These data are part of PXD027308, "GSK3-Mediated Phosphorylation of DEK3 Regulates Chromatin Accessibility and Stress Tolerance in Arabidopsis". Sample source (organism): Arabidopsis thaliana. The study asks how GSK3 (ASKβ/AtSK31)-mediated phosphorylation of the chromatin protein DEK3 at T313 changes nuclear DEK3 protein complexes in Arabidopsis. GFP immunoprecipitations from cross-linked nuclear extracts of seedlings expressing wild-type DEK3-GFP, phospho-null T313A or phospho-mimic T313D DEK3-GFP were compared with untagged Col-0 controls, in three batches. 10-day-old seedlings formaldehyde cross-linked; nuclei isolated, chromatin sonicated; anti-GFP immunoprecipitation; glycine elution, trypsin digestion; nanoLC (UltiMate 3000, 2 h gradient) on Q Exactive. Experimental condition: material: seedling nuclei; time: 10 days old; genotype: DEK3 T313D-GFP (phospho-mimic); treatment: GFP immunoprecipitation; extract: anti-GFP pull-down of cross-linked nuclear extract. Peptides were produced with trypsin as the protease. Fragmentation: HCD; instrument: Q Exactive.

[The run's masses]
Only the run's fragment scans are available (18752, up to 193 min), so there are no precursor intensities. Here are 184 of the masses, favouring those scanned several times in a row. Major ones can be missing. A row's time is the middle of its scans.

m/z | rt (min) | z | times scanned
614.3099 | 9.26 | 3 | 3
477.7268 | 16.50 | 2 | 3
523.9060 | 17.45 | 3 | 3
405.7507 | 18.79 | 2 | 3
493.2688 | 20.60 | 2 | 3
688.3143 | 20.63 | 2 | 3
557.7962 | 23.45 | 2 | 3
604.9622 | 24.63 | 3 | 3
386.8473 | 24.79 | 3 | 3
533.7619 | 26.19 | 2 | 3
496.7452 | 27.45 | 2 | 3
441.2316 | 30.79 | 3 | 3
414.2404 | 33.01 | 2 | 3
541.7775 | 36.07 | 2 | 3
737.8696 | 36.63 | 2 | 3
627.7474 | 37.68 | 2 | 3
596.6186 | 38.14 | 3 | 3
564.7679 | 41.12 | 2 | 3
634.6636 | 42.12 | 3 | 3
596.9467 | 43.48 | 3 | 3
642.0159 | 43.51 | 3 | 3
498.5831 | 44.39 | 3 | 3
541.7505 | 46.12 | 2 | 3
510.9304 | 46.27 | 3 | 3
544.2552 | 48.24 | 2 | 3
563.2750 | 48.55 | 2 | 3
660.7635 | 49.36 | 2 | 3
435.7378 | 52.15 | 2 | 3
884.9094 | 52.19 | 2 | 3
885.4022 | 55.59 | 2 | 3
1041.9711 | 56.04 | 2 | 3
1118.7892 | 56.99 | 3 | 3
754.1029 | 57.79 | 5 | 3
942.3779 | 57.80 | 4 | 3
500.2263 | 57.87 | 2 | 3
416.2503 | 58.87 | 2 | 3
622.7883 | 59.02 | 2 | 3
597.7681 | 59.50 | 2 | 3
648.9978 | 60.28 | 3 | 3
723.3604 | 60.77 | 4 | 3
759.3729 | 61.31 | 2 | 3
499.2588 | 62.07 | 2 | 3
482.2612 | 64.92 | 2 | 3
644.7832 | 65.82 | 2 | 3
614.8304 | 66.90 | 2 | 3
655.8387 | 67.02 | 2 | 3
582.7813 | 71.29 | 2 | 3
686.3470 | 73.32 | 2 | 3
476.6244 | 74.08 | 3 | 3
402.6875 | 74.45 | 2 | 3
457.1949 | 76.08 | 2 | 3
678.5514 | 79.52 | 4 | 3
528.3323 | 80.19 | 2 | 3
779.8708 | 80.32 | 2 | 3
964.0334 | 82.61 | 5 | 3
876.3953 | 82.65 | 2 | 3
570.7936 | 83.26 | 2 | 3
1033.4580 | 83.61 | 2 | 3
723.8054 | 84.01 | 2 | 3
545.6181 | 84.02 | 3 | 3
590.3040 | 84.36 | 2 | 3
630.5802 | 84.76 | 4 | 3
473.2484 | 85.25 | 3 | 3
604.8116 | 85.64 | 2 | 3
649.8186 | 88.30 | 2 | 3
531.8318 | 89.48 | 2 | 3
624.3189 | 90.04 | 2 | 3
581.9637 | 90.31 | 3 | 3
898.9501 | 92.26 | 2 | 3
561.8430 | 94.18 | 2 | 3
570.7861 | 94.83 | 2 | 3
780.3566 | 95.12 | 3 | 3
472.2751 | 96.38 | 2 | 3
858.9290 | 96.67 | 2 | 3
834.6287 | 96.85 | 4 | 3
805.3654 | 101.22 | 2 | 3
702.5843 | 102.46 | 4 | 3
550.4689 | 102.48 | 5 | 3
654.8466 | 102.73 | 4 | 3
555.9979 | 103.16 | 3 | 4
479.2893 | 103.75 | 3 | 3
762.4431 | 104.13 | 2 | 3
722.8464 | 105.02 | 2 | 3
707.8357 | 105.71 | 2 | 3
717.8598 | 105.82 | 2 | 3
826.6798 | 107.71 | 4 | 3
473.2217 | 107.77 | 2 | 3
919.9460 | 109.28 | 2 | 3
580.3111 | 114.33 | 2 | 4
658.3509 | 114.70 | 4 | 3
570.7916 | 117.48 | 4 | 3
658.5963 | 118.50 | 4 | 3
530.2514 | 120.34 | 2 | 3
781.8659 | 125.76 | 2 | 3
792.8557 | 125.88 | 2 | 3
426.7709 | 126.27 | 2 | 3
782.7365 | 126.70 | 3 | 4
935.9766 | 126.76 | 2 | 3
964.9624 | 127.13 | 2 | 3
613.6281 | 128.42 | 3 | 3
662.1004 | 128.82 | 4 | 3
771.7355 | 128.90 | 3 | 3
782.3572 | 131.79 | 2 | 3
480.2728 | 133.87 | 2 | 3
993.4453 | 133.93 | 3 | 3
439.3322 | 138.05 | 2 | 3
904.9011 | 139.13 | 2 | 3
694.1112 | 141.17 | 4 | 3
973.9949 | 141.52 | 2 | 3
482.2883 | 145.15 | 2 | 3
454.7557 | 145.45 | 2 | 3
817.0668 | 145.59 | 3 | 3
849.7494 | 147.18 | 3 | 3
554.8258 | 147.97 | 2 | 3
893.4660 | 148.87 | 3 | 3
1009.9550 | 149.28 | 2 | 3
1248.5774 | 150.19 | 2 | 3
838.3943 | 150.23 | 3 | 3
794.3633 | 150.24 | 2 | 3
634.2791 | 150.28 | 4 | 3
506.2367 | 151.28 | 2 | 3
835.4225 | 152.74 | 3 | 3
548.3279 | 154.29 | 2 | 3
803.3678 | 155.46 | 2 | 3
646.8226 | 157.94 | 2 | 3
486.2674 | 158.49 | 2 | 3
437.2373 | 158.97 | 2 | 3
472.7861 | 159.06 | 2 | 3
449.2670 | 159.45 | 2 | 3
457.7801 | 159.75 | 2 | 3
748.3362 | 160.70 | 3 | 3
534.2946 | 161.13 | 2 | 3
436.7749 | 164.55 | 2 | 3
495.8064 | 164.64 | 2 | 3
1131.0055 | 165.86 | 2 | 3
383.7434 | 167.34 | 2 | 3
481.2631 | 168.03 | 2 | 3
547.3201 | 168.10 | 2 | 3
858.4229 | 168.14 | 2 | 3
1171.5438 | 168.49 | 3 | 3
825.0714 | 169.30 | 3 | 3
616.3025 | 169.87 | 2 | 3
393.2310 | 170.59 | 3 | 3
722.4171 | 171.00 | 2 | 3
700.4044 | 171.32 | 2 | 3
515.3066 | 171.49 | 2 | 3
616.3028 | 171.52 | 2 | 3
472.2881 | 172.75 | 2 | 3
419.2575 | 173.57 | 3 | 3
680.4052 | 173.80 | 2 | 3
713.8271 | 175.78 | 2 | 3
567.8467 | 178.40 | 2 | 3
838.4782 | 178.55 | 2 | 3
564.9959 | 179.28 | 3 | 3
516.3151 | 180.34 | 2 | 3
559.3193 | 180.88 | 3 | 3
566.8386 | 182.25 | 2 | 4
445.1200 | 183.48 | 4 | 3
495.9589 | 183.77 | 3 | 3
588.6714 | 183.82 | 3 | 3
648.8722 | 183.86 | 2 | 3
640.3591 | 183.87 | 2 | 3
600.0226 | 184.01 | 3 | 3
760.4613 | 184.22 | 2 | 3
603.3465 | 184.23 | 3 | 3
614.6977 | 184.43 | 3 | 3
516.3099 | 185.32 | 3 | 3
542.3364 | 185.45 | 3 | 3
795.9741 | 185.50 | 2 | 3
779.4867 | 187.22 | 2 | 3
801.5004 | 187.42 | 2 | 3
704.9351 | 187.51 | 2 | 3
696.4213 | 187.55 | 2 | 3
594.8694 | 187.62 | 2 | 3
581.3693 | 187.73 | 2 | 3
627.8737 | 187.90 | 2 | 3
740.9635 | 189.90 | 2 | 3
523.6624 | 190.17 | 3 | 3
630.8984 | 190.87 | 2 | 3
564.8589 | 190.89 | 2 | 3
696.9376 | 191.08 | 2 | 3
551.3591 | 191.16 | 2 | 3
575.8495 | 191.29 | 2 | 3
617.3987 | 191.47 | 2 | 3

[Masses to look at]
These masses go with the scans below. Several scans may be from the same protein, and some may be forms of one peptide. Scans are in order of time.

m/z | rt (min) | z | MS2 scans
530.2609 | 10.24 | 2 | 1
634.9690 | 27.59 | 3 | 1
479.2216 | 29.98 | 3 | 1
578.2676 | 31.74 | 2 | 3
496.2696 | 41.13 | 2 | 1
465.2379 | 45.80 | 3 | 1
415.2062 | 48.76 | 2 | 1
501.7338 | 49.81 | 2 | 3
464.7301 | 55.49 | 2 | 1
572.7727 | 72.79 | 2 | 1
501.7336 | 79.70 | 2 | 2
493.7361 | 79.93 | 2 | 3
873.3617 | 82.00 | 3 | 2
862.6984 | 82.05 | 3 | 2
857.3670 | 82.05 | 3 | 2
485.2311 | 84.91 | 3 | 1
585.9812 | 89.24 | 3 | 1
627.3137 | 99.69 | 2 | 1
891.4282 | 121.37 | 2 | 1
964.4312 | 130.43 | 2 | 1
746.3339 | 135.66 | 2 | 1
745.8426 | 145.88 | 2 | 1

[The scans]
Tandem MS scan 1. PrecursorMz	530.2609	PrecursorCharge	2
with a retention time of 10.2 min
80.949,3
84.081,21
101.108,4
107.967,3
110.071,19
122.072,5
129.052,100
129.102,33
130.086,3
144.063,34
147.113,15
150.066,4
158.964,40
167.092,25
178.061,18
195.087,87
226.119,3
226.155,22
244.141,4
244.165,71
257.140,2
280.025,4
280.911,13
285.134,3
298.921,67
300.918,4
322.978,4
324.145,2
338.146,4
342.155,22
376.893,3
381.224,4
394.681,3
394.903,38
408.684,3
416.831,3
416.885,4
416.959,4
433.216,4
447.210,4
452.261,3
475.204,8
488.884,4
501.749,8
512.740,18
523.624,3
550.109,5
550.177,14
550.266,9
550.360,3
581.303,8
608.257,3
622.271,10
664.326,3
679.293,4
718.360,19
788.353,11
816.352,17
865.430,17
Leading candidate: GHFHEAHPK, probability 0.99
Protein: Vicilin-like seed storage protein At3g22640 (PAP85, Q9LUJ7)
What each peak is: 147.113 is y1, 244.165 is y2, 381.224 is y3, 452.261 is y4, 581.303 is y5, 718.360 is y6, 865.430 is y7, 433.216 is y7++, 501.749 is y8++, 195.087 is b2, 342.155 is b3, 608.257 is b5, 679.293 is b6, 816.352 is b7, 408.684 is b7++, 129.102 is y1-H2O, 130.086 is y1-NH3, 226.155 is y2-H2O, 324.145 is b3-H2O, 167.092 is a2, 788.353 is a7, 338.146 is internal HEA, 475.204 is internal HEAH, 84.081 is immonium K-NH3, 101.108 is immonium K, 110.071 is immonium H

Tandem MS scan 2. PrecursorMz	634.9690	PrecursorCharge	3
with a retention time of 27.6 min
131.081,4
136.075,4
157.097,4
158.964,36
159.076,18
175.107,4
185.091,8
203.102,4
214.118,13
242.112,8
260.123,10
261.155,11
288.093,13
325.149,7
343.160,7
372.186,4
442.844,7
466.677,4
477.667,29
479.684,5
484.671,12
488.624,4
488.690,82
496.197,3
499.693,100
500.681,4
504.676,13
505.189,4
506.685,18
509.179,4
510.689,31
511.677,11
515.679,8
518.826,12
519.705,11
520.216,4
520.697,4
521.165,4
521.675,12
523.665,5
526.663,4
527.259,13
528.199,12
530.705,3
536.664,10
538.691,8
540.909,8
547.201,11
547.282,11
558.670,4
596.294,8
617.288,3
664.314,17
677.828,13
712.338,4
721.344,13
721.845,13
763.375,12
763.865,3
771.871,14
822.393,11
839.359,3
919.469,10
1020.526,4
Leading candidate: TGTTTSYGNTGVVHHENK, probability 0.99
Protein: Dehydrin Xero 2 (XERO2, P42758)
What each peak is: 261.155 is y2, 131.081 is y2++, 527.259 is y4, 664.314 is y5, 763.375 is y6, 919.469 is y8, 1020.526 is y9, 596.294 is y11++, 677.828 is y12++, 721.344 is y13++, 771.871 is y14++, 822.393 is y15++, 159.076 is b2, 260.123 is b3, 372.186 is y3-H2O, 712.338 is y13-H2O++, 242.112 is b3-H2O, 343.160 is b4-H2O, 136.075 is immonium Y, 721.845 is y13++ 13C

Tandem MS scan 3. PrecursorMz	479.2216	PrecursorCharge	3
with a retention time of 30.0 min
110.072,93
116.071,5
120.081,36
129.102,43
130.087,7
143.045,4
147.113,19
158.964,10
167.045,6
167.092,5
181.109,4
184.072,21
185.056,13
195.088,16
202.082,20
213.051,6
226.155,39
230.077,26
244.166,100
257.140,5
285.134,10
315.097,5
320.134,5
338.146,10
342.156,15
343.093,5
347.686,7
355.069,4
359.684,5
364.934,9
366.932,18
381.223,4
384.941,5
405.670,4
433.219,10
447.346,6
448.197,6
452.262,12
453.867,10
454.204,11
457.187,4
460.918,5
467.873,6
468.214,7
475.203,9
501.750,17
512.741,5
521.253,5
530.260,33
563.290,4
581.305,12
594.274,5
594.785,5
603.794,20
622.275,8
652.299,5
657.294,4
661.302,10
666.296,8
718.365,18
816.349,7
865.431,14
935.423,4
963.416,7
Compared with scan 1, the neutral mass is about 376.14 Da heavier. The peaks in common include that scan's y2, y3, y4, y5, y6, y7, y7++ and y8++.
Leading candidate: NDFGHFHEAHPK, probability 0.99
Protein: Vicilin-like seed storage protein At3g22640 (PAP85, Q9LUJ7)
What each peak is: 147.113 is y1, 244.166 is y2, 381.223 is y3, 452.262 is y4, 581.305 is y5, 718.365 is y6, 359.684 is y6++, 865.431 is y7, 433.219 is y7++, 501.750 is y8++, 530.260 is y9++, 603.794 is y10++, 661.302 is y11++, 230.077 is b2, 129.102 is y1-H2O, 130.087 is y1-NH3, 226.155 is y2-H2O, 563.290 is y5-H2O, 521.253 is y9-H2O++, 594.785 is y10-H2O++, 652.299 is y11-H2O++, 213.051 is b2-NH3, 202.082 is a2, 167.092 is internal GH-CO, 195.088 is internal GH, 257.140 is internal HF-CO, 285.134 is internal HF, 320.134 is internal HEA-H2O, 338.146 is internal HEA, 342.156 is internal FGH, 475.203 is internal HEAH, 110.072 is immonium H, 120.081 is immonium F

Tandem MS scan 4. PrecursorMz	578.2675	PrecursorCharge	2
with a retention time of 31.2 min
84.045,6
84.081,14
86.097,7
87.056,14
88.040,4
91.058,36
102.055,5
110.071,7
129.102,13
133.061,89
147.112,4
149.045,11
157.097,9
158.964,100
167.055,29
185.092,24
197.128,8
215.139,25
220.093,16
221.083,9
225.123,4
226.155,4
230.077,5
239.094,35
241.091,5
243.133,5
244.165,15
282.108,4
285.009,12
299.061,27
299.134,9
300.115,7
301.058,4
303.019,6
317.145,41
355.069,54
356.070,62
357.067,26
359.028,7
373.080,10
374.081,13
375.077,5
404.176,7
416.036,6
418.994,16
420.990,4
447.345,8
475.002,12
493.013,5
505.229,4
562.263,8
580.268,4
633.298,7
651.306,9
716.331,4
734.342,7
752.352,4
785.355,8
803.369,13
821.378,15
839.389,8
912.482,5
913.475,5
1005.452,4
Leading candidate: ELAEHATSPSN, probability 0.99
Protein: Vicilin-like seed storage protein At3g22640 (PAP85, Q9LUJ7)
What each peak is: 133.061 is y1, 220.093 is y2, 317.145 is y3, 404.176 is y4, 505.229 is y5, 243.133 is b2, 580.268 is b5, 651.306 is b6, 752.352 is b7, 839.389 is b8, 299.134 is y3-H2O, 300.115 is y3-NH3, 225.123 is b2-H2O, 562.263 is b5-H2O, 633.298 is b6-H2O, 734.342 is b7-H2O, 821.378 is b8-H2O, 1005.452 is b10-H2O, 102.055 is a1, 215.139 is a2, 84.045 is immonium E-H2O, 86.097 is immonium L/I, 87.056 is immonium N, 110.071 is immonium H

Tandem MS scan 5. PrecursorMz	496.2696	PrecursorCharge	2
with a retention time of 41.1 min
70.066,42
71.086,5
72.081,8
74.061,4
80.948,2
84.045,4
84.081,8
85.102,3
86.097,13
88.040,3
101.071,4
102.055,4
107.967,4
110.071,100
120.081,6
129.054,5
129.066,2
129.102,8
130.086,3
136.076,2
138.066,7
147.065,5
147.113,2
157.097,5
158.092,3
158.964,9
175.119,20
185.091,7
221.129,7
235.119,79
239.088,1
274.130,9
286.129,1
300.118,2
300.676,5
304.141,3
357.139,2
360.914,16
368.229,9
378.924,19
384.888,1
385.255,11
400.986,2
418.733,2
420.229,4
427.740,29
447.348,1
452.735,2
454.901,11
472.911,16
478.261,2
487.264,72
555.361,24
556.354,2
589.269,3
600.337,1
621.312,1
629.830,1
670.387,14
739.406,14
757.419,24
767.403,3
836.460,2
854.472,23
Leading candidate: HPSDGIPLR, probability 0.99
Protein: hypothetical protein (AXX17_At3g09720, A0A384KII4)
What each peak is: 175.119 is y1, 385.255 is y3, 555.361 is y5, 670.387 is y6, 757.419 is y7, 854.472 is y8, 427.740 is y8++, 235.119 is b2, 158.092 is y1-NH3, 368.229 is y3-NH3, 739.406 is y7-H2O, 836.460 is y8-H2O, 418.733 is y8-H2O++, 589.269 is b6-H2O, 487.264 is precursor-H2O++, 157.097 is internal PS-CO, 185.091 is internal PS, 300.118 is internal PSD, 357.139 is internal PSDG, 70.066 is immonium P, 86.097 is immonium L/I, 88.040 is immonium D, 110.071 is immonium H

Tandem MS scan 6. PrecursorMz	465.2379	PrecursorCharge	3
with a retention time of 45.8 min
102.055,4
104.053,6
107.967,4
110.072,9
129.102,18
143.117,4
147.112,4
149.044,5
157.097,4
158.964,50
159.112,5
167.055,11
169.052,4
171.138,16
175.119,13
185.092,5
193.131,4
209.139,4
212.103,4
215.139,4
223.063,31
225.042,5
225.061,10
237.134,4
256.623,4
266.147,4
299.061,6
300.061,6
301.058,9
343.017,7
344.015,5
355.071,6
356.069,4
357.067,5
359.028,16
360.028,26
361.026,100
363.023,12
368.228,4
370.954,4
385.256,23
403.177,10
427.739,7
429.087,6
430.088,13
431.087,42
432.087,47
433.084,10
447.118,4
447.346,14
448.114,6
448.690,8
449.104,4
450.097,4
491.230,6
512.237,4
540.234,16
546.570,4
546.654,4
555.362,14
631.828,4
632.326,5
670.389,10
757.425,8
Compared with scan 5, this peptide measures about 402.17 Da heavier. Recurring here: scan 5's y1, y3, y5, y6, y7 and y8++.
Leading candidate: MDRHPSDGIPLR, probability 0.99
Protein: hypothetical protein (AXX17_At3g09720, A0A384KII4)
What each peak is: 175.119 is y1, 385.256 is y3, 193.131 is y3++, 555.362 is y5, 670.389 is y6, 757.425 is y7, 427.739 is y8++, 631.828 is y11++, 403.177 is b3, 540.234 is b4, 448.690 is b8++, 368.228 is y3-NH3, 512.237 is a4, 104.053 is immonium M, 110.072 is immonium H, 632.326 is y11++ 13C

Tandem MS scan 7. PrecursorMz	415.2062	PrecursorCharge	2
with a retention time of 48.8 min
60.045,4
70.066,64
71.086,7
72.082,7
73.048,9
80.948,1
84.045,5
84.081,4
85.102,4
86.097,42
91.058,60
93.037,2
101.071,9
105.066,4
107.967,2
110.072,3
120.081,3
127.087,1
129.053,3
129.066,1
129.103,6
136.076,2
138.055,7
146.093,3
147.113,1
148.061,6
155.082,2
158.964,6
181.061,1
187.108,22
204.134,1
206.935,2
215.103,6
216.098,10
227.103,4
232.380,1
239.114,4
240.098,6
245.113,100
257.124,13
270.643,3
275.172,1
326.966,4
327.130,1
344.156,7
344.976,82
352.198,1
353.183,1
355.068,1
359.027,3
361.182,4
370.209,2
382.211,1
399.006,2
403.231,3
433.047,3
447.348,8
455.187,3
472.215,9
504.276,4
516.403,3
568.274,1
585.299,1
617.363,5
Leading candidate: SQQQIPE, probability 0.90
Protein: Vicilin-like seed storage protein At3g22640 (PAP85, Q9LUJ7) (or a close relative)
What each peak is: 148.061 is y1, 245.113 is y2, 216.098 is b2, 344.156 is b3, 472.215 is b4, 585.299 is b5, 227.103 is y2-H2O, 327.130 is b3-NH3, 455.187 is b4-NH3, 568.274 is b5-NH3, 60.045 is a1, 257.124 is internal QQ, 370.209 is internal QQI, 70.066 is immonium P, 84.045 is immonium E-H2O, 86.097 is immonium L/I, 101.071 is immonium Q

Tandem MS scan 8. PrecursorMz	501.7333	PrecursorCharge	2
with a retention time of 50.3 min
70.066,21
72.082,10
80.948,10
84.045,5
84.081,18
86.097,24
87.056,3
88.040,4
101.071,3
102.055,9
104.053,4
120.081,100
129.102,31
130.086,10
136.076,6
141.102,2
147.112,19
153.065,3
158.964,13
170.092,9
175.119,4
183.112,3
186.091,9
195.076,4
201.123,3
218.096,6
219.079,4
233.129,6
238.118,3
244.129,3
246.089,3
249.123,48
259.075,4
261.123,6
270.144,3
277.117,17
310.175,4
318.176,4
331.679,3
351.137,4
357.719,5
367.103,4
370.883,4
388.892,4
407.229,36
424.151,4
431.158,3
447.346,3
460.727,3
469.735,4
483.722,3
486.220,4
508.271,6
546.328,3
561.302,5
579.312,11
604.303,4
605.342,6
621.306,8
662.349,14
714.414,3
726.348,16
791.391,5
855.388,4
Leading candidate: FEM(+15.99)ATPYK, probability 0.99
Protein: Vicilin-like seed storage protein At3g22640 (PAP85, Q9LUJ7)
What each peak is: 147.112 is y1, 310.175 is y2, 407.229 is y3, 508.271 is y4, 579.312 is y5, 726.348 is y6, 855.388 is y7, 277.117 is b2, 424.151 is b3, 129.102 is y1-H2O, 130.086 is y1-NH3, 561.302 is y5-H2O, 662.349 is y6-CH4SO, 791.391 is y7-CH4SO, 249.123 is a2, 469.735 is precursor-CH4SO++, 219.079 is internal M(+15.99)A, 233.129 is internal PY-CO, 261.123 is internal PY, 270.144 is internal ATP, 70.066 is immonium P, 84.045 is immonium E-H2O, 84.081 is immonium K-NH3, 102.055 is immonium E, 104.053 is immonium M, 120.081 is immonium F, 136.076 is immonium Y

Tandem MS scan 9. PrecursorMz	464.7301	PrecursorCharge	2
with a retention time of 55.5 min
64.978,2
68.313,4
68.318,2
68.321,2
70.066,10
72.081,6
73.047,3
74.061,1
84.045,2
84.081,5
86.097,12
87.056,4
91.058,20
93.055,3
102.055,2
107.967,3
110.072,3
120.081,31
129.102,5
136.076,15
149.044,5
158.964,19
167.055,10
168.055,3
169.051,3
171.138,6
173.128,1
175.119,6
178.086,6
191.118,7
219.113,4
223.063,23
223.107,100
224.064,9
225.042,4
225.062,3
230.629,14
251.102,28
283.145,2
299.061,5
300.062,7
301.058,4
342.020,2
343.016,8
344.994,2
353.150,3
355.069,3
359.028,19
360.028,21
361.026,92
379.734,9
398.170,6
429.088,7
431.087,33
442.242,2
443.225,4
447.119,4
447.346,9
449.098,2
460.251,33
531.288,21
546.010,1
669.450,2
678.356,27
Leading candidate: SYFAPTSR, probability 0.95
Protein: Vicilin-like seed storage protein At3g22640 (PAP85, Q9LUJ7)
What each peak is: 175.119 is y1, 460.251 is y4, 230.629 is y4++, 531.288 is y5, 678.356 is y6, 251.102 is b2, 398.170 is b3, 442.242 is y4-H2O, 443.225 is y4-NH3, 223.107 is a2, 191.118 is internal FA-CO, 219.113 is internal FA, 70.066 is immonium P, 74.061 is immonium T, 120.081 is immonium F, 136.076 is immonium Y

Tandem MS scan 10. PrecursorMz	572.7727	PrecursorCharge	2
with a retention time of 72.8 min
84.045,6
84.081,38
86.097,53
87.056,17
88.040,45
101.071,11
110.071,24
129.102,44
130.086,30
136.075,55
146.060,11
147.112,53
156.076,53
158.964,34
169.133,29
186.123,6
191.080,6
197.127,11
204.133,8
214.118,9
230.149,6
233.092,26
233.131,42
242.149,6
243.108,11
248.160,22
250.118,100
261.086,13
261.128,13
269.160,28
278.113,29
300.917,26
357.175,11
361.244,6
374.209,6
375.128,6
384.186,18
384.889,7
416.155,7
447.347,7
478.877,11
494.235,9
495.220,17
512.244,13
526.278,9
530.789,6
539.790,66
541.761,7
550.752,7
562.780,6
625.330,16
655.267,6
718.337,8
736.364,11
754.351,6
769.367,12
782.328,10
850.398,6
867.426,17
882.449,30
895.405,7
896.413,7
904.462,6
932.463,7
Leading candidate: NYNQLQDLH, probability 0.99
Protein: Vicilin-like seed storage protein At3g22640 (PAP85, Q9LUJ7)
What each peak is: 156.076 is y1, 269.160 is y2, 384.186 is y3, 512.244 is y4, 625.330 is y5, 867.426 is y7, 278.113 is b2, 494.235 is y4-H2O, 495.220 is y4-NH3, 736.364 is y6-NH3, 850.398 is y7-NH3, 261.086 is b2-NH3, 375.128 is b3-NH3, 87.056 is a1, 250.118 is a2, 357.175 is internal LQD, 84.045 is immonium Q-NH3, 86.097 is immonium L/I, 88.040 is immonium D, 101.071 is immonium Q, 110.071 is immonium H, 136.075 is immonium Y

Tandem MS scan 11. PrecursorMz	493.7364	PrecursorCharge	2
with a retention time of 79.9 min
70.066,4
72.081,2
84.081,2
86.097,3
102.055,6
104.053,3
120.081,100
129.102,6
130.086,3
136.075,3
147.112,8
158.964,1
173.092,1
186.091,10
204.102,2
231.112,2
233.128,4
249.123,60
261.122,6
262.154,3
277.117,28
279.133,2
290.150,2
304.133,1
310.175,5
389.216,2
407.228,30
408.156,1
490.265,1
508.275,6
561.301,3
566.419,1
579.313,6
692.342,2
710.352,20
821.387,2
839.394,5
Compared with scan 8, this peptide measures about 15.99 Da lighter. Recurring here: that scan's b2, y1, y2, y3, y4 and y5. Moved by the same mass: that scan's b3 to 408.156, y6 to 710.352, y7 to 839.394.
Leading candidate: FEMATPYK, probability 0.99
Protein: Vicilin-like seed storage protein At3g22640 (PAP85, Q9LUJ7)
What each peak is: 147.112 is y1, 310.175 is y2, 407.228 is y3, 508.275 is y4, 579.313 is y5, 710.352 is y6, 839.394 is y7, 277.117 is b2, 408.156 is b3, 129.102 is y1-H2O, 130.086 is y1-NH3, 389.216 is y3-H2O, 490.265 is y4-H2O, 561.301 is y5-H2O, 692.342 is y6-H2O, 821.387 is y7-H2O, 249.123 is a2, 173.092 is internal AT, 233.128 is internal PY-CO, 261.122 is internal PY, 304.133 is internal MAT, 70.066 is immonium P, 84.081 is immonium K-NH3, 102.055 is immonium E, 104.053 is immonium M, 120.081 is immonium F, 136.075 is immonium Y

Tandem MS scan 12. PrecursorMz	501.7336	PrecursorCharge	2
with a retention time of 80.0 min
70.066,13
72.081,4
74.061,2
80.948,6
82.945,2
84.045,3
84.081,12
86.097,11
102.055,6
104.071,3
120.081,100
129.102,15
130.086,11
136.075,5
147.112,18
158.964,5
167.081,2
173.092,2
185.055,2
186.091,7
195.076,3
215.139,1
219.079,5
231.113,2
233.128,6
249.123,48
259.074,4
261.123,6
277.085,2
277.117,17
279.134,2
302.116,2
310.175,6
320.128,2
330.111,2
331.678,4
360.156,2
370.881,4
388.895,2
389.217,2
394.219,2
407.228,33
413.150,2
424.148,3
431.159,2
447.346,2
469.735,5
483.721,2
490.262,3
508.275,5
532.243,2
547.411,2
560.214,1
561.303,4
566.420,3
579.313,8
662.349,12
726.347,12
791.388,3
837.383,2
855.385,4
Same precursor as scan 8, but 30 min later. The peaks in common include that scan's b3, y1, y2, y3, y4, y5, y6 and y7.
Leading candidate: FEM(+15.99)ATPYK, probability 0.99
Protein: Vicilin-like seed storage protein At3g22640 (PAP85, Q9LUJ7)
What each peak is: 147.112 is y1, 310.175 is y2, 407.228 is y3, 508.275 is y4, 579.313 is y5, 726.347 is y6, 855.385 is y7, 277.117 is b2, 424.148 is b3, 129.102 is y1-H2O, 130.086 is y1-NH3, 389.217 is y3-H2O, 490.262 is y4-H2O, 561.303 is y5-H2O, 662.349 is y6-CH4SO, 791.388 is y7-CH4SO, 837.383 is y7-H2O, 360.156 is b3-CH4SO, 532.243 is b5-CH4SO, 249.123 is a2, 469.735 is precursor-CH4SO++, 173.092 is internal AT, 219.079 is internal M(+15.99)A, 233.128 is internal PY-CO, 259.074 is internal EM(+15.99)-H2O, 261.123 is internal PY, 277.085 is internal EM(+15.99), 302.116 is internal M(+15.99)AT-H2O, 320.128 is internal M(+15.99)AT, 70.066 is immonium P, 74.061 is immonium T, 84.045 is immonium E-H2O, 84.081 is immonium K-NH3, 102.055 is immonium E, 120.081 is immonium F, 136.075 is immonium Y

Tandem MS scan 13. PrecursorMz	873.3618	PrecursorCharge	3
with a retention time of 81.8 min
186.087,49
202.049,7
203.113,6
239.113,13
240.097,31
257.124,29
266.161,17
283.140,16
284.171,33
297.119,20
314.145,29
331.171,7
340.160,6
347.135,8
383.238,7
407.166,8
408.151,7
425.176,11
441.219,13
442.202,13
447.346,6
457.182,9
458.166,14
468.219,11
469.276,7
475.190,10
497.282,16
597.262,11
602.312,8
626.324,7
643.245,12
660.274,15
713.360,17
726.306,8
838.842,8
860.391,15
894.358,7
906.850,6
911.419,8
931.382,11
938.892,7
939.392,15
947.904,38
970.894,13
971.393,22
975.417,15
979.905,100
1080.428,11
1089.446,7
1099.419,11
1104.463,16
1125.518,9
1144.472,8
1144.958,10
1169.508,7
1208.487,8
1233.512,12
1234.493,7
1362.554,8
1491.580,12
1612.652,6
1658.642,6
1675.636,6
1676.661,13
Leading candidate: GQQQW(+31.99)PGQGQEEEEDM(+15.99)SENVHK, probability 0.90
Protein: Vicilin-like seed storage protein At3g22640 (PAP85, Q9LUJ7)
What each peak is: 284.171 is y2, 383.238 is y3, 497.282 is y4, 626.324 is y5, 713.360 is y6, 860.391 is y7, 975.417 is y8, 1104.463 is y9, 1233.512 is y10, 1362.554 is y11, 1491.580 is y12, 1676.661 is y14, 838.842 is y14++, 931.382 is y16++, 979.905 is y17++, 186.087 is b2, 314.145 is b3, 442.202 is b4, 660.274 is b5, 266.161 is y2-H2O, 911.419 is y8-CH4SO, 1169.508 is y10-CH4SO, 1658.642 is y14-H2O, 894.358 is y15-NH3++, 947.904 is y17-CH4SO++, 970.894 is y17-H2O++, 971.393 is y17-NH3++, 1080.428 is y18-NH3++, 1208.487 is y20-NH3++, 297.119 is b3-NH3, 425.176 is b4-NH3, 643.245 is b5-NH3, 257.124 is internal QQ, 283.140 is internal PGQ, 340.160 is internal PGQG, 347.135 is internal QW(+31.99), 468.219 is internal PGQGQ, 475.190 is internal QQW(+31.99), 597.262 is internal PGQGQE

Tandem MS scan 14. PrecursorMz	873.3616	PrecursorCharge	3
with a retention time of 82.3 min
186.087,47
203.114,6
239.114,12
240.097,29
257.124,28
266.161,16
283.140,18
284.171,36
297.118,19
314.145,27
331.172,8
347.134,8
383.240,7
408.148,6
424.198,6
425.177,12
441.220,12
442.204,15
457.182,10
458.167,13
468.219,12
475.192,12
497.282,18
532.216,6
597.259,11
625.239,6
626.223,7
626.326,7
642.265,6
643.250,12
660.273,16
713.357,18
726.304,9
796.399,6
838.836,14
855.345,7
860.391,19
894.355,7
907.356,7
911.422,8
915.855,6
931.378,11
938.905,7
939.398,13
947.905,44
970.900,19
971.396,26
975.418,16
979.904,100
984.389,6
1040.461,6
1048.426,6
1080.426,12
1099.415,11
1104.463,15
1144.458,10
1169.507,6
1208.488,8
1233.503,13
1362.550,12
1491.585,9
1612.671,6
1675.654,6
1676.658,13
Same precursor as scan 13 and at about the same time. Shared peaks include scan 13's y9, y10, y11, y12, y14, y14++, y16++ and y17++.
Leading candidate: GQQQW(+31.99)PGQGQEEEEDM(+15.99)SENVHK, probability 0.90
Protein: Vicilin-like seed storage protein At3g22640 (PAP85, Q9LUJ7)
What each peak is: 284.171 is y2, 383.240 is y3, 497.282 is y4, 626.326 is y5, 713.357 is y6, 860.391 is y7, 975.418 is y8, 1104.463 is y9, 1233.503 is y10, 1362.550 is y11, 1491.585 is y12, 1676.658 is y14, 838.836 is y14++, 931.378 is y16++, 979.904 is y17++, 186.087 is b2, 314.145 is b3, 442.204 is b4, 660.273 is b5, 266.161 is y2-H2O, 796.399 is y7-CH4SO, 911.422 is y8-CH4SO, 1040.461 is y9-CH4SO, 1169.507 is y10-CH4SO, 1612.671 is y14-CH4SO, 894.355 is y15-NH3++, 947.905 is y17-CH4SO++, 970.900 is y17-H2O++, 971.396 is y17-NH3++, 1080.426 is y18-NH3++, 1144.458 is y19-NH3++, 1208.488 is y20-NH3++, 297.118 is b3-NH3, 424.198 is b4-H2O, 425.177 is b4-NH3, 642.265 is b5-H2O, 643.250 is b5-NH3, 257.124 is internal QQ, 283.140 is internal PGQ, 347.134 is internal QW(+31.99), 468.219 is internal PGQGQ, 475.192 is internal QQW(+31.99), 597.259 is internal PGQGQE

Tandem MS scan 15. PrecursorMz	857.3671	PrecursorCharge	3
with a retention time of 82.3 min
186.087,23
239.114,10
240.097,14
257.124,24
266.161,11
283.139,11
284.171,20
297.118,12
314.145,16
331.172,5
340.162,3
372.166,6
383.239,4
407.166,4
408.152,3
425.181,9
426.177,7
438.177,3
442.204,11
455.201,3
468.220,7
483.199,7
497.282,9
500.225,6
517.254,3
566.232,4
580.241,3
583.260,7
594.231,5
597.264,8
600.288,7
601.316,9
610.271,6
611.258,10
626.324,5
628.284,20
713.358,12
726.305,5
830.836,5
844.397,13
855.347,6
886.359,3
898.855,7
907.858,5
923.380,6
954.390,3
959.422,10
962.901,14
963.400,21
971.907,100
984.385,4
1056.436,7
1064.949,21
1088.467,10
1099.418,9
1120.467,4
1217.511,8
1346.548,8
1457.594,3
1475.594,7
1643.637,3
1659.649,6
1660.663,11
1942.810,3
Against scan 14, this peptide measures about 47.98 Da lighter. Shared peaks include that scan's b2, b3, b4, y2, y3, y4, y5 and y6.
Leading candidate: GQQQWPGQGQEEEEDMSENVHK, probability 0.99
Protein: Vicilin-like seed storage protein At3g22640 (PAP85, Q9LUJ7)
What each peak is: 284.171 is y2, 383.239 is y3, 497.282 is y4, 626.324 is y5, 713.358 is y6, 844.397 is y7, 959.422 is y8, 1088.467 is y9, 1217.511 is y10, 1346.548 is y11, 1475.594 is y12, 1660.663 is y14, 830.836 is y14++, 923.380 is y16++, 1942.810 is y17, 971.907 is y17++, 1064.949 is y18++, 186.087 is b2, 314.145 is b3, 442.204 is b4, 628.284 is b5, 266.161 is y2-H2O, 1457.594 is y12-H2O, 1643.637 is y14-NH3, 886.359 is y15-NH3++, 962.901 is y17-H2O++, 963.400 is y17-NH3++, 1056.436 is y18-NH3++, 1120.467 is y19-NH3++, 297.118 is b3-NH3, 425.181 is b4-NH3, 610.271 is b5-H2O, 611.258 is b5-NH3, 600.288 is a5, 257.124 is internal QQ, 283.139 is internal PGQ, 340.162 is internal PGQG, 468.220 is internal PGQGQ, 597.264 is internal PGQGQE

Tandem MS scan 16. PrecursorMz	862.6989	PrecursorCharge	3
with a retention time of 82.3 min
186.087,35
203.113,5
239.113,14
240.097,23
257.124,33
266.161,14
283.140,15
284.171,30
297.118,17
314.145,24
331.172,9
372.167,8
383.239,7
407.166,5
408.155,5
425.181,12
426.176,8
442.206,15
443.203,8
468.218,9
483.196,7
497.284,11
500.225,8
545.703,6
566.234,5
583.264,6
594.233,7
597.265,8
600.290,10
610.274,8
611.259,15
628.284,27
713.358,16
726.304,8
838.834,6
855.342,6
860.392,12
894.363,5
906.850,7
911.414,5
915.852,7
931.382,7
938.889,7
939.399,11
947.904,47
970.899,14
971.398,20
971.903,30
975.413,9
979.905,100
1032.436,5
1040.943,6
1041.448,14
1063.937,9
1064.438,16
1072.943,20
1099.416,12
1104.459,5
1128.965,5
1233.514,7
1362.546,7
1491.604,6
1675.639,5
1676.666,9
Compared with scan 15, this peptide measures about 16.00 Da heavier. Shared peaks include that scan's b2, b3, b4, b5, y2, y3, y4 and y6. Moved by the same mass: that scan's y7 to 860.392, y8 to 975.413, y9 to 1104.459, y10 to 1233.514, y11 to 1362.546.
Leading candidate: GQQQWPGQGQEEEEDM(+15.99)SENVHK, probability 0.99
Protein: Vicilin-like seed storage protein At3g22640 (PAP85, Q9LUJ7)
What each peak is: 284.171 is y2, 383.239 is y3, 497.284 is y4, 713.358 is y6, 860.392 is y7, 975.413 is y8, 1104.459 is y9, 1233.514 is y10, 1362.546 is y11, 1676.666 is y14, 838.834 is y14++, 931.382 is y16++, 979.905 is y17++, 1072.943 is y18++, 186.087 is b2, 314.145 is b3, 442.206 is b4, 628.284 is b5, 266.161 is y2-H2O, 947.904 is y17-CH4SO++, 970.899 is y17-H2O++, 971.398 is y17-NH3++, 1040.943 is y18-CH4SO++, 1063.937 is y18-H2O++, 1064.438 is y18-NH3++, 297.118 is b3-NH3, 425.181 is b4-NH3, 610.274 is b5-H2O, 611.259 is b5-NH3, 600.290 is a5, 257.124 is internal QQ, 283.140 is internal PGQ, 443.203 is internal QQW, 468.218 is internal PGQGQ, 597.265 is internal PGQGQE, 971.903 is y17-NH3++ 13C, 1041.448 is y18-CH4SO++ 13C

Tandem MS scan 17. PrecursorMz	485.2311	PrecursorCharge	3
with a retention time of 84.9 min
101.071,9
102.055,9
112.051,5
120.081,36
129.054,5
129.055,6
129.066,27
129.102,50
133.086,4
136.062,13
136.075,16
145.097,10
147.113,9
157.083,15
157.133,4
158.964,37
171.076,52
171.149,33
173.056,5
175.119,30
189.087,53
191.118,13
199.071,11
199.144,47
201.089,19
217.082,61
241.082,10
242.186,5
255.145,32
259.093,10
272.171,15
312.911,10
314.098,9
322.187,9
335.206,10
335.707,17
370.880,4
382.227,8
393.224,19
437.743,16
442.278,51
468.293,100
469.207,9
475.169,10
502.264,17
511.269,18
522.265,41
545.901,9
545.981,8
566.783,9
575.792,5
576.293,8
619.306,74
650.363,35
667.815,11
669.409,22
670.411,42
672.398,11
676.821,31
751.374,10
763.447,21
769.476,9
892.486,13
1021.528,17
Leading candidate: TDSEEELKEAFR, probability 0.99
Protein: Calmodulin-6 (CAM6, Q03509) (or a close relative)
What each peak is: 175.119 is y1, 322.187 is y2, 393.224 is y3, 522.265 is y4, 650.363 is y5, 763.447 is y6, 382.227 is y6++, 892.486 is y7, 1021.528 is y8, 511.269 is y8++, 575.792 is y9++, 619.306 is y10++, 676.821 is y11++, 217.082 is b2, 437.743 is y7-H2O++, 502.264 is y8-H2O++, 566.783 is y9-H2O++, 667.815 is y11-H2O++, 199.071 is b2-H2O, 189.087 is a2, 201.089 is internal EA, 241.082 is internal EE-H2O, 242.186 is internal LK, 259.093 is internal EE, 475.169 is internal SEEE, 102.055 is immonium E, 120.081 is immonium F

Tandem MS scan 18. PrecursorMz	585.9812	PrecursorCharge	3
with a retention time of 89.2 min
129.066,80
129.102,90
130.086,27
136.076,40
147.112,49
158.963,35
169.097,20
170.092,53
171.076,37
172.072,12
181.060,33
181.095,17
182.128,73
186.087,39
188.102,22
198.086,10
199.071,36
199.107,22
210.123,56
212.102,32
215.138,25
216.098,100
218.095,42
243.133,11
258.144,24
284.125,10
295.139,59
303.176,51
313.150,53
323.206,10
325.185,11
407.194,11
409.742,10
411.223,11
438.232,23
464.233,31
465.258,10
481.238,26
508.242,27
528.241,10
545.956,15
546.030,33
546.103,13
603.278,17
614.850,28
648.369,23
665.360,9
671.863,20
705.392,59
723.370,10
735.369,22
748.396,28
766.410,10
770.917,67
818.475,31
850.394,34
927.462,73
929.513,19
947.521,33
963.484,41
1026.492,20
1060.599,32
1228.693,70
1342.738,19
Leading candidate: TNPTNPAIELGPEFKK, probability 0.99
Protein: UTP--glucose-1-phosphate uridylyltransferase 1 (UGP1, P57751)
What each peak is: 147.112 is y1, 648.369 is y5, 705.392 is y6, 818.475 is y7, 409.742 is y7++, 947.521 is y8, 1060.599 is y9, 1228.693 is y11, 614.850 is y11++, 1342.738 is y12, 671.863 is y12++, 770.917 is y14++, 216.098 is b2, 313.150 is b3, 528.241 is b5, 129.102 is y1-H2O, 130.086 is y1-NH3, 929.513 is y8-H2O, 465.258 is y8-H2O++, 198.086 is b2-H2O, 199.071 is b2-NH3, 295.139 is b3-H2O, 188.102 is a2, 284.125 is internal GPE, 411.223 is internal PAIE, 481.238 is internal PTNPA

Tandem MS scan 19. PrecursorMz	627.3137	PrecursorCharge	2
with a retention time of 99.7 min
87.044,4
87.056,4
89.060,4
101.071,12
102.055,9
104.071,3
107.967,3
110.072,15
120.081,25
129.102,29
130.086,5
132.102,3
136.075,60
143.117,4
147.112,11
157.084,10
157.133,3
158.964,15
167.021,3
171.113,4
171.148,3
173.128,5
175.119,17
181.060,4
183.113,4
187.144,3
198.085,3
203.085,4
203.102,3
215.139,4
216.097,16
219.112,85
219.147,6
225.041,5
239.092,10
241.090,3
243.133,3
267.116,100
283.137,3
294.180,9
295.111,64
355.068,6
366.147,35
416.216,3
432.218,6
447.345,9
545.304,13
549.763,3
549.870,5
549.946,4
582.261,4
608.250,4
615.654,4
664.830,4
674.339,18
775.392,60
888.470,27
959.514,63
Leading candidate: YMALTELQER, probability 0.99
Protein: NADP-dependent malic enzyme 1 (NADP-ME1, O82191)
What each peak is: 175.119 is y1, 432.218 is y3, 545.304 is y4, 674.339 is y5, 775.392 is y6, 888.470 is y7, 959.514 is y8, 295.111 is b2, 366.147 is b3, 267.116 is a2, 187.144 is internal LT-CO, 203.085 is internal MA, 215.139 is internal LT, 243.133 is internal EL, 101.071 is immonium Q, 102.055 is immonium E, 136.075 is immonium Y

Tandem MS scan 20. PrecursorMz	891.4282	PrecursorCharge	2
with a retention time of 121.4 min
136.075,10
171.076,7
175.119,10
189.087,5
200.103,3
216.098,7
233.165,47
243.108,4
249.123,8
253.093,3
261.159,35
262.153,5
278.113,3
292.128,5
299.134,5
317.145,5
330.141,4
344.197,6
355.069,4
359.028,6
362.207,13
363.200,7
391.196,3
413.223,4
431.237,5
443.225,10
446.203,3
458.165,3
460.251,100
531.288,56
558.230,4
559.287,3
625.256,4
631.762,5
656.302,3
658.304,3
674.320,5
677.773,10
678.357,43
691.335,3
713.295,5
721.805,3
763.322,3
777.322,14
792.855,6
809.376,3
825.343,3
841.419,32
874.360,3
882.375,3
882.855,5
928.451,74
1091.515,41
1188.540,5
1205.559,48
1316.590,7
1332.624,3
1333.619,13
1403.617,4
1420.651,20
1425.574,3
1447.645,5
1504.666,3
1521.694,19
Compared with scan 9, the neutral mass is about 853.40 Da heavier. Recurring here: scan 9's y1, y4, y5 and y6.
Leading candidate: LFTSQNYSYFAPTSR, probability 0.99
Protein: Vicilin-like seed storage protein At3g22640 (PAP85, Q9LUJ7)
What each peak is: 175.119 is y1, 262.153 is y2, 363.200 is y3, 460.251 is y4, 531.288 is y5, 678.357 is y6, 841.419 is y7, 928.451 is y8, 1091.515 is y9, 1205.559 is y10, 1333.619 is y11, 1420.651 is y12, 1521.694 is y13, 261.159 is b2, 362.207 is b3, 691.335 is b6, 443.225 is y4-NH3, 1188.540 is y10-NH3, 1316.590 is y11-NH3, 658.304 is y11-H2O++, 1403.617 is y12-NH3, 1504.666 is y13-NH3, 344.197 is b3-H2O, 559.287 is b5-H2O, 674.320 is b6-NH3, 233.165 is a2, 171.076 is internal TS-H2O, 189.087 is internal TS, 216.098 is internal SQ, 243.108 is internal QN, 249.123 is internal FT, 278.113 is internal NY, 299.134 is internal TSQ-H2O, 317.145 is internal TSQ, 330.141 is internal SQN, 136.075 is immonium Y

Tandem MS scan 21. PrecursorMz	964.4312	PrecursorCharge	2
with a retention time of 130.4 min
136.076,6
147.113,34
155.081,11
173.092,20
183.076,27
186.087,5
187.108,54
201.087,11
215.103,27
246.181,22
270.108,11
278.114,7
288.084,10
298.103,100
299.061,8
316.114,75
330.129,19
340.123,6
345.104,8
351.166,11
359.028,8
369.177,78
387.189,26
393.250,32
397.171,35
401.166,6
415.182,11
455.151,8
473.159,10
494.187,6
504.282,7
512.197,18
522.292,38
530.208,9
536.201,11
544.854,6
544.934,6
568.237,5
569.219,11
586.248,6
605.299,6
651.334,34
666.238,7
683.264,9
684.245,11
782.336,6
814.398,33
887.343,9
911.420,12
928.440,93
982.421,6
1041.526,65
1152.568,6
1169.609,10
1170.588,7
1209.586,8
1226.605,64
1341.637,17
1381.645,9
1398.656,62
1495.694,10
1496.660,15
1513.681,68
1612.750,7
Leading candidate: EADVDGDGQINYEEFVK, probability 0.99
Protein: Calmodulin-6 (CAM6, Q03509) (or a close relative)
What each peak is: 147.113 is y1, 246.181 is y2, 393.250 is y3, 522.292 is y4, 651.334 is y5, 814.398 is y6, 928.440 is y7, 1041.526 is y8, 1226.605 is y10, 1341.637 is y11, 1398.656 is y12, 1513.681 is y13, 1612.750 is y14, 201.087 is b2, 316.114 is b3, 415.182 is b4, 530.208 is b5, 887.343 is b9, 504.282 is y4-H2O, 911.420 is y7-NH3, 1209.586 is y10-NH3, 605.299 is y10-NH3++, 1496.660 is y13-NH3, 183.076 is b2-H2O, 298.103 is b3-H2O, 397.171 is b4-H2O, 512.197 is b5-H2O, 569.219 is b6-H2O, 684.245 is b7-H2O, 173.092 is a2, 387.189 is a4, 186.087 is internal GQ, 187.108 is internal DV-CO, 215.103 is internal DV, 278.114 is internal NY, 288.084 is internal DGD, 330.129 is internal DVD, 345.104 is internal DGDG, 401.166 is internal ADVD, 536.201 is internal NYEE, 136.076 is immonium Y

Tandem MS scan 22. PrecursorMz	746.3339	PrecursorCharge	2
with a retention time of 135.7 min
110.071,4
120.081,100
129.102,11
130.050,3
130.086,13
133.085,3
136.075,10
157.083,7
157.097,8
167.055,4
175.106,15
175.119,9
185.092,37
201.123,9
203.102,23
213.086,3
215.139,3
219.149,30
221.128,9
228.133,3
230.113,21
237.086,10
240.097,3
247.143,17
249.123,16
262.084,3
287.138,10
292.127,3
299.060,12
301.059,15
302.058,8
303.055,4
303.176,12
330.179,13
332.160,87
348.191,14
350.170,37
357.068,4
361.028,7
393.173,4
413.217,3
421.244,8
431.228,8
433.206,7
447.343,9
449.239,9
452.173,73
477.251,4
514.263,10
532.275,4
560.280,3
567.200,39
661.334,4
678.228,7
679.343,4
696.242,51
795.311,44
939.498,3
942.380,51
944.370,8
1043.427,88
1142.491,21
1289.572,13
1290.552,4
Leading candidate: TTFVTFVEN[+0.9840]GC[+45.9877]AR, probability 0.90
Protein: Vicilin-like seed storage protein At3g22640 (PAP85, Q9LUJ7)
What each peak is: 175.119 is y1, 452.173 is y4, 567.200 is y5, 696.242 is y6, 795.311 is y7, 942.380 is y8, 1043.427 is y9, 1142.491 is y10, 1289.572 is y11, 203.102 is b2, 350.170 is b3, 449.239 is b4, 678.228 is y6-H2O, 185.092 is b2-H2O, 332.160 is b3-H2O, 431.228 is b4-H2O, 532.275 is b5-H2O, 679.343 is b6-H2O, 175.106 is a2, 421.244 is a4, 201.123 is internal VT, 219.149 is internal FV-CO, 221.128 is internal TF-CO, 247.143 is internal FV, 249.123 is internal TF, 330.179 is internal TFV-H2O, 348.191 is internal TFV, 120.081 is immonium F

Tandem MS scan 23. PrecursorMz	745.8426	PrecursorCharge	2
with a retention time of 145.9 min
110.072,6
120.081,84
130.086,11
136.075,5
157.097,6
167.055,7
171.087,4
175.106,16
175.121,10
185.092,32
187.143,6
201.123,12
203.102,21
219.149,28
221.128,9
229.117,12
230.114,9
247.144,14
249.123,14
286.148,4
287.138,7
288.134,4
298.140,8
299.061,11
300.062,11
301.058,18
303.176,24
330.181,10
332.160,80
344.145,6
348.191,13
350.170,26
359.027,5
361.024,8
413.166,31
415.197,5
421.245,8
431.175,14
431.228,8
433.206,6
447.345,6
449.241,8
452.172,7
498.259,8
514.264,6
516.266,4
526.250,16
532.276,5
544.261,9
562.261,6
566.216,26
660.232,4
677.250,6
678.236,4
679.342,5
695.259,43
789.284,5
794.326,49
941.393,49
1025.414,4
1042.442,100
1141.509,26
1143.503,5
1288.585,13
Compared with scan 22, the neutral mass is about 0.98 Da lighter. The peaks in common include that scan's b2, b3, b4, y1 and y4. Moved by the same mass: that scan's y5 to 566.216, y6 to 695.259, y7 to 794.326, y8 to 941.393, y9 to 1042.442.
Leading candidate: TTFVTFVENGC[+45.9877]AR, probability 0.90
Protein: Vicilin-like seed storage protein At3g22640 (PAP85, Q9LUJ7)
What each peak is: 175.121 is y1, 452.172 is y4, 566.216 is y5, 695.259 is y6, 794.326 is y7, 941.393 is y8, 1042.442 is y9, 1141.509 is y10, 1288.585 is y11, 203.102 is b2, 350.170 is b3, 449.241 is b4, 677.250 is y6-H2O, 678.236 is y6-NH3, 1025.414 is y9-NH3, 185.092 is b2-H2O, 332.160 is b3-H2O, 431.228 is b4-H2O, 532.276 is b5-H2O, 679.342 is b6-H2O, 175.106 is a2, 421.245 is a4, 201.123 is internal VT, 219.149 is internal FV-CO, 221.128 is internal TF-CO, 229.117 is internal VE, 247.144 is internal FV, 249.123 is internal TF, 330.181 is internal TFV-H2O, 348.191 is internal TFV, 120.081 is immonium F

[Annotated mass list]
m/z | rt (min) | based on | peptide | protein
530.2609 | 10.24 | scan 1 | GHFHEAHPK | PAP85
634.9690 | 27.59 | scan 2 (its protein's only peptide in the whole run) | TGTTTSYGNTGVVHHENK | XERO2 (rests on one peptide)
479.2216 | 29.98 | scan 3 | NDFGHFHEAHPK | PAP85
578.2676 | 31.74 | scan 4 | ELAEHATSPSN | PAP85
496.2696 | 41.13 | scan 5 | HPSDGIPLR | hypothetical protein (A0A384KII4)
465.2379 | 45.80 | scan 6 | MDRHPSDGIPLR | hypothetical protein (A0A384KII4)
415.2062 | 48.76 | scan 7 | SQQQIPE | PAP85 (or a close relative)
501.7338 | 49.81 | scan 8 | FEM(+15.99)ATPYK | PAP85
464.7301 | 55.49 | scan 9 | SYFAPTSR | PAP85
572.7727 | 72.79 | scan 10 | NYNQLQDLH | PAP85
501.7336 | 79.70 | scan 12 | FEM(+15.99)ATPYK | PAP85
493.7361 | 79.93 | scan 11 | FEMATPYK | PAP85
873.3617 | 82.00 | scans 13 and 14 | GQQQW(+31.99)PGQGQEEEEDM(+15.99)SENVHK | PAP85
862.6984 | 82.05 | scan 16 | GQQQWPGQGQEEEEDM(+15.99)SENVHK | PAP85
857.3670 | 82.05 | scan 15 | GQQQWPGQGQEEEEDMSENVHK | PAP85
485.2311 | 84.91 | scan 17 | TDSEEELKEAFR | CAM6 (or a close relative)
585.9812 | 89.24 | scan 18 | TNPTNPAIELGPEFKK | UGP1
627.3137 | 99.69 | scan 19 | YMALTELQER | NADP-ME1
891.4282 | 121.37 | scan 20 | LFTSQNYSYFAPTSR | PAP85
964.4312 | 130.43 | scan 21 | EADVDGDGQINYEEFVK | CAM6 (or a close relative)
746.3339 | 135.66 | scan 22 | TTFVTFVEN[+0.9840]GC[+45.9877]AR | PAP85
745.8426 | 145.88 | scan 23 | TTFVTFVENGC[+45.9877]AR | PAP85

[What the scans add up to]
- Scans 1, 3, 4, 7, 8, 9, 10, 11, 12, 13, 14, 15, 16, 20, 22 and 23: 10 peptides of Vicilin-like seed storage protein At3g22640 (PAP85, Q9LUJ7). These scans cover residues 247-257, 289-309, 331-351, 355-376 and 450-471 of its 486 residues. 1 of the peptides could also come from a close relative.
- Scans 5 and 6: 2 peptides of hypothetical protein (AXX17_At3g09720, A0A384KII4). These scans cover residues 56-67 of its 149 residues.
- Scans 17 and 21: 2 peptides of Calmodulin-6 (CAM6, Q03509). These scans cover residues 80-91 and 128-144 of its 149 residues. Each could also come from a close relative.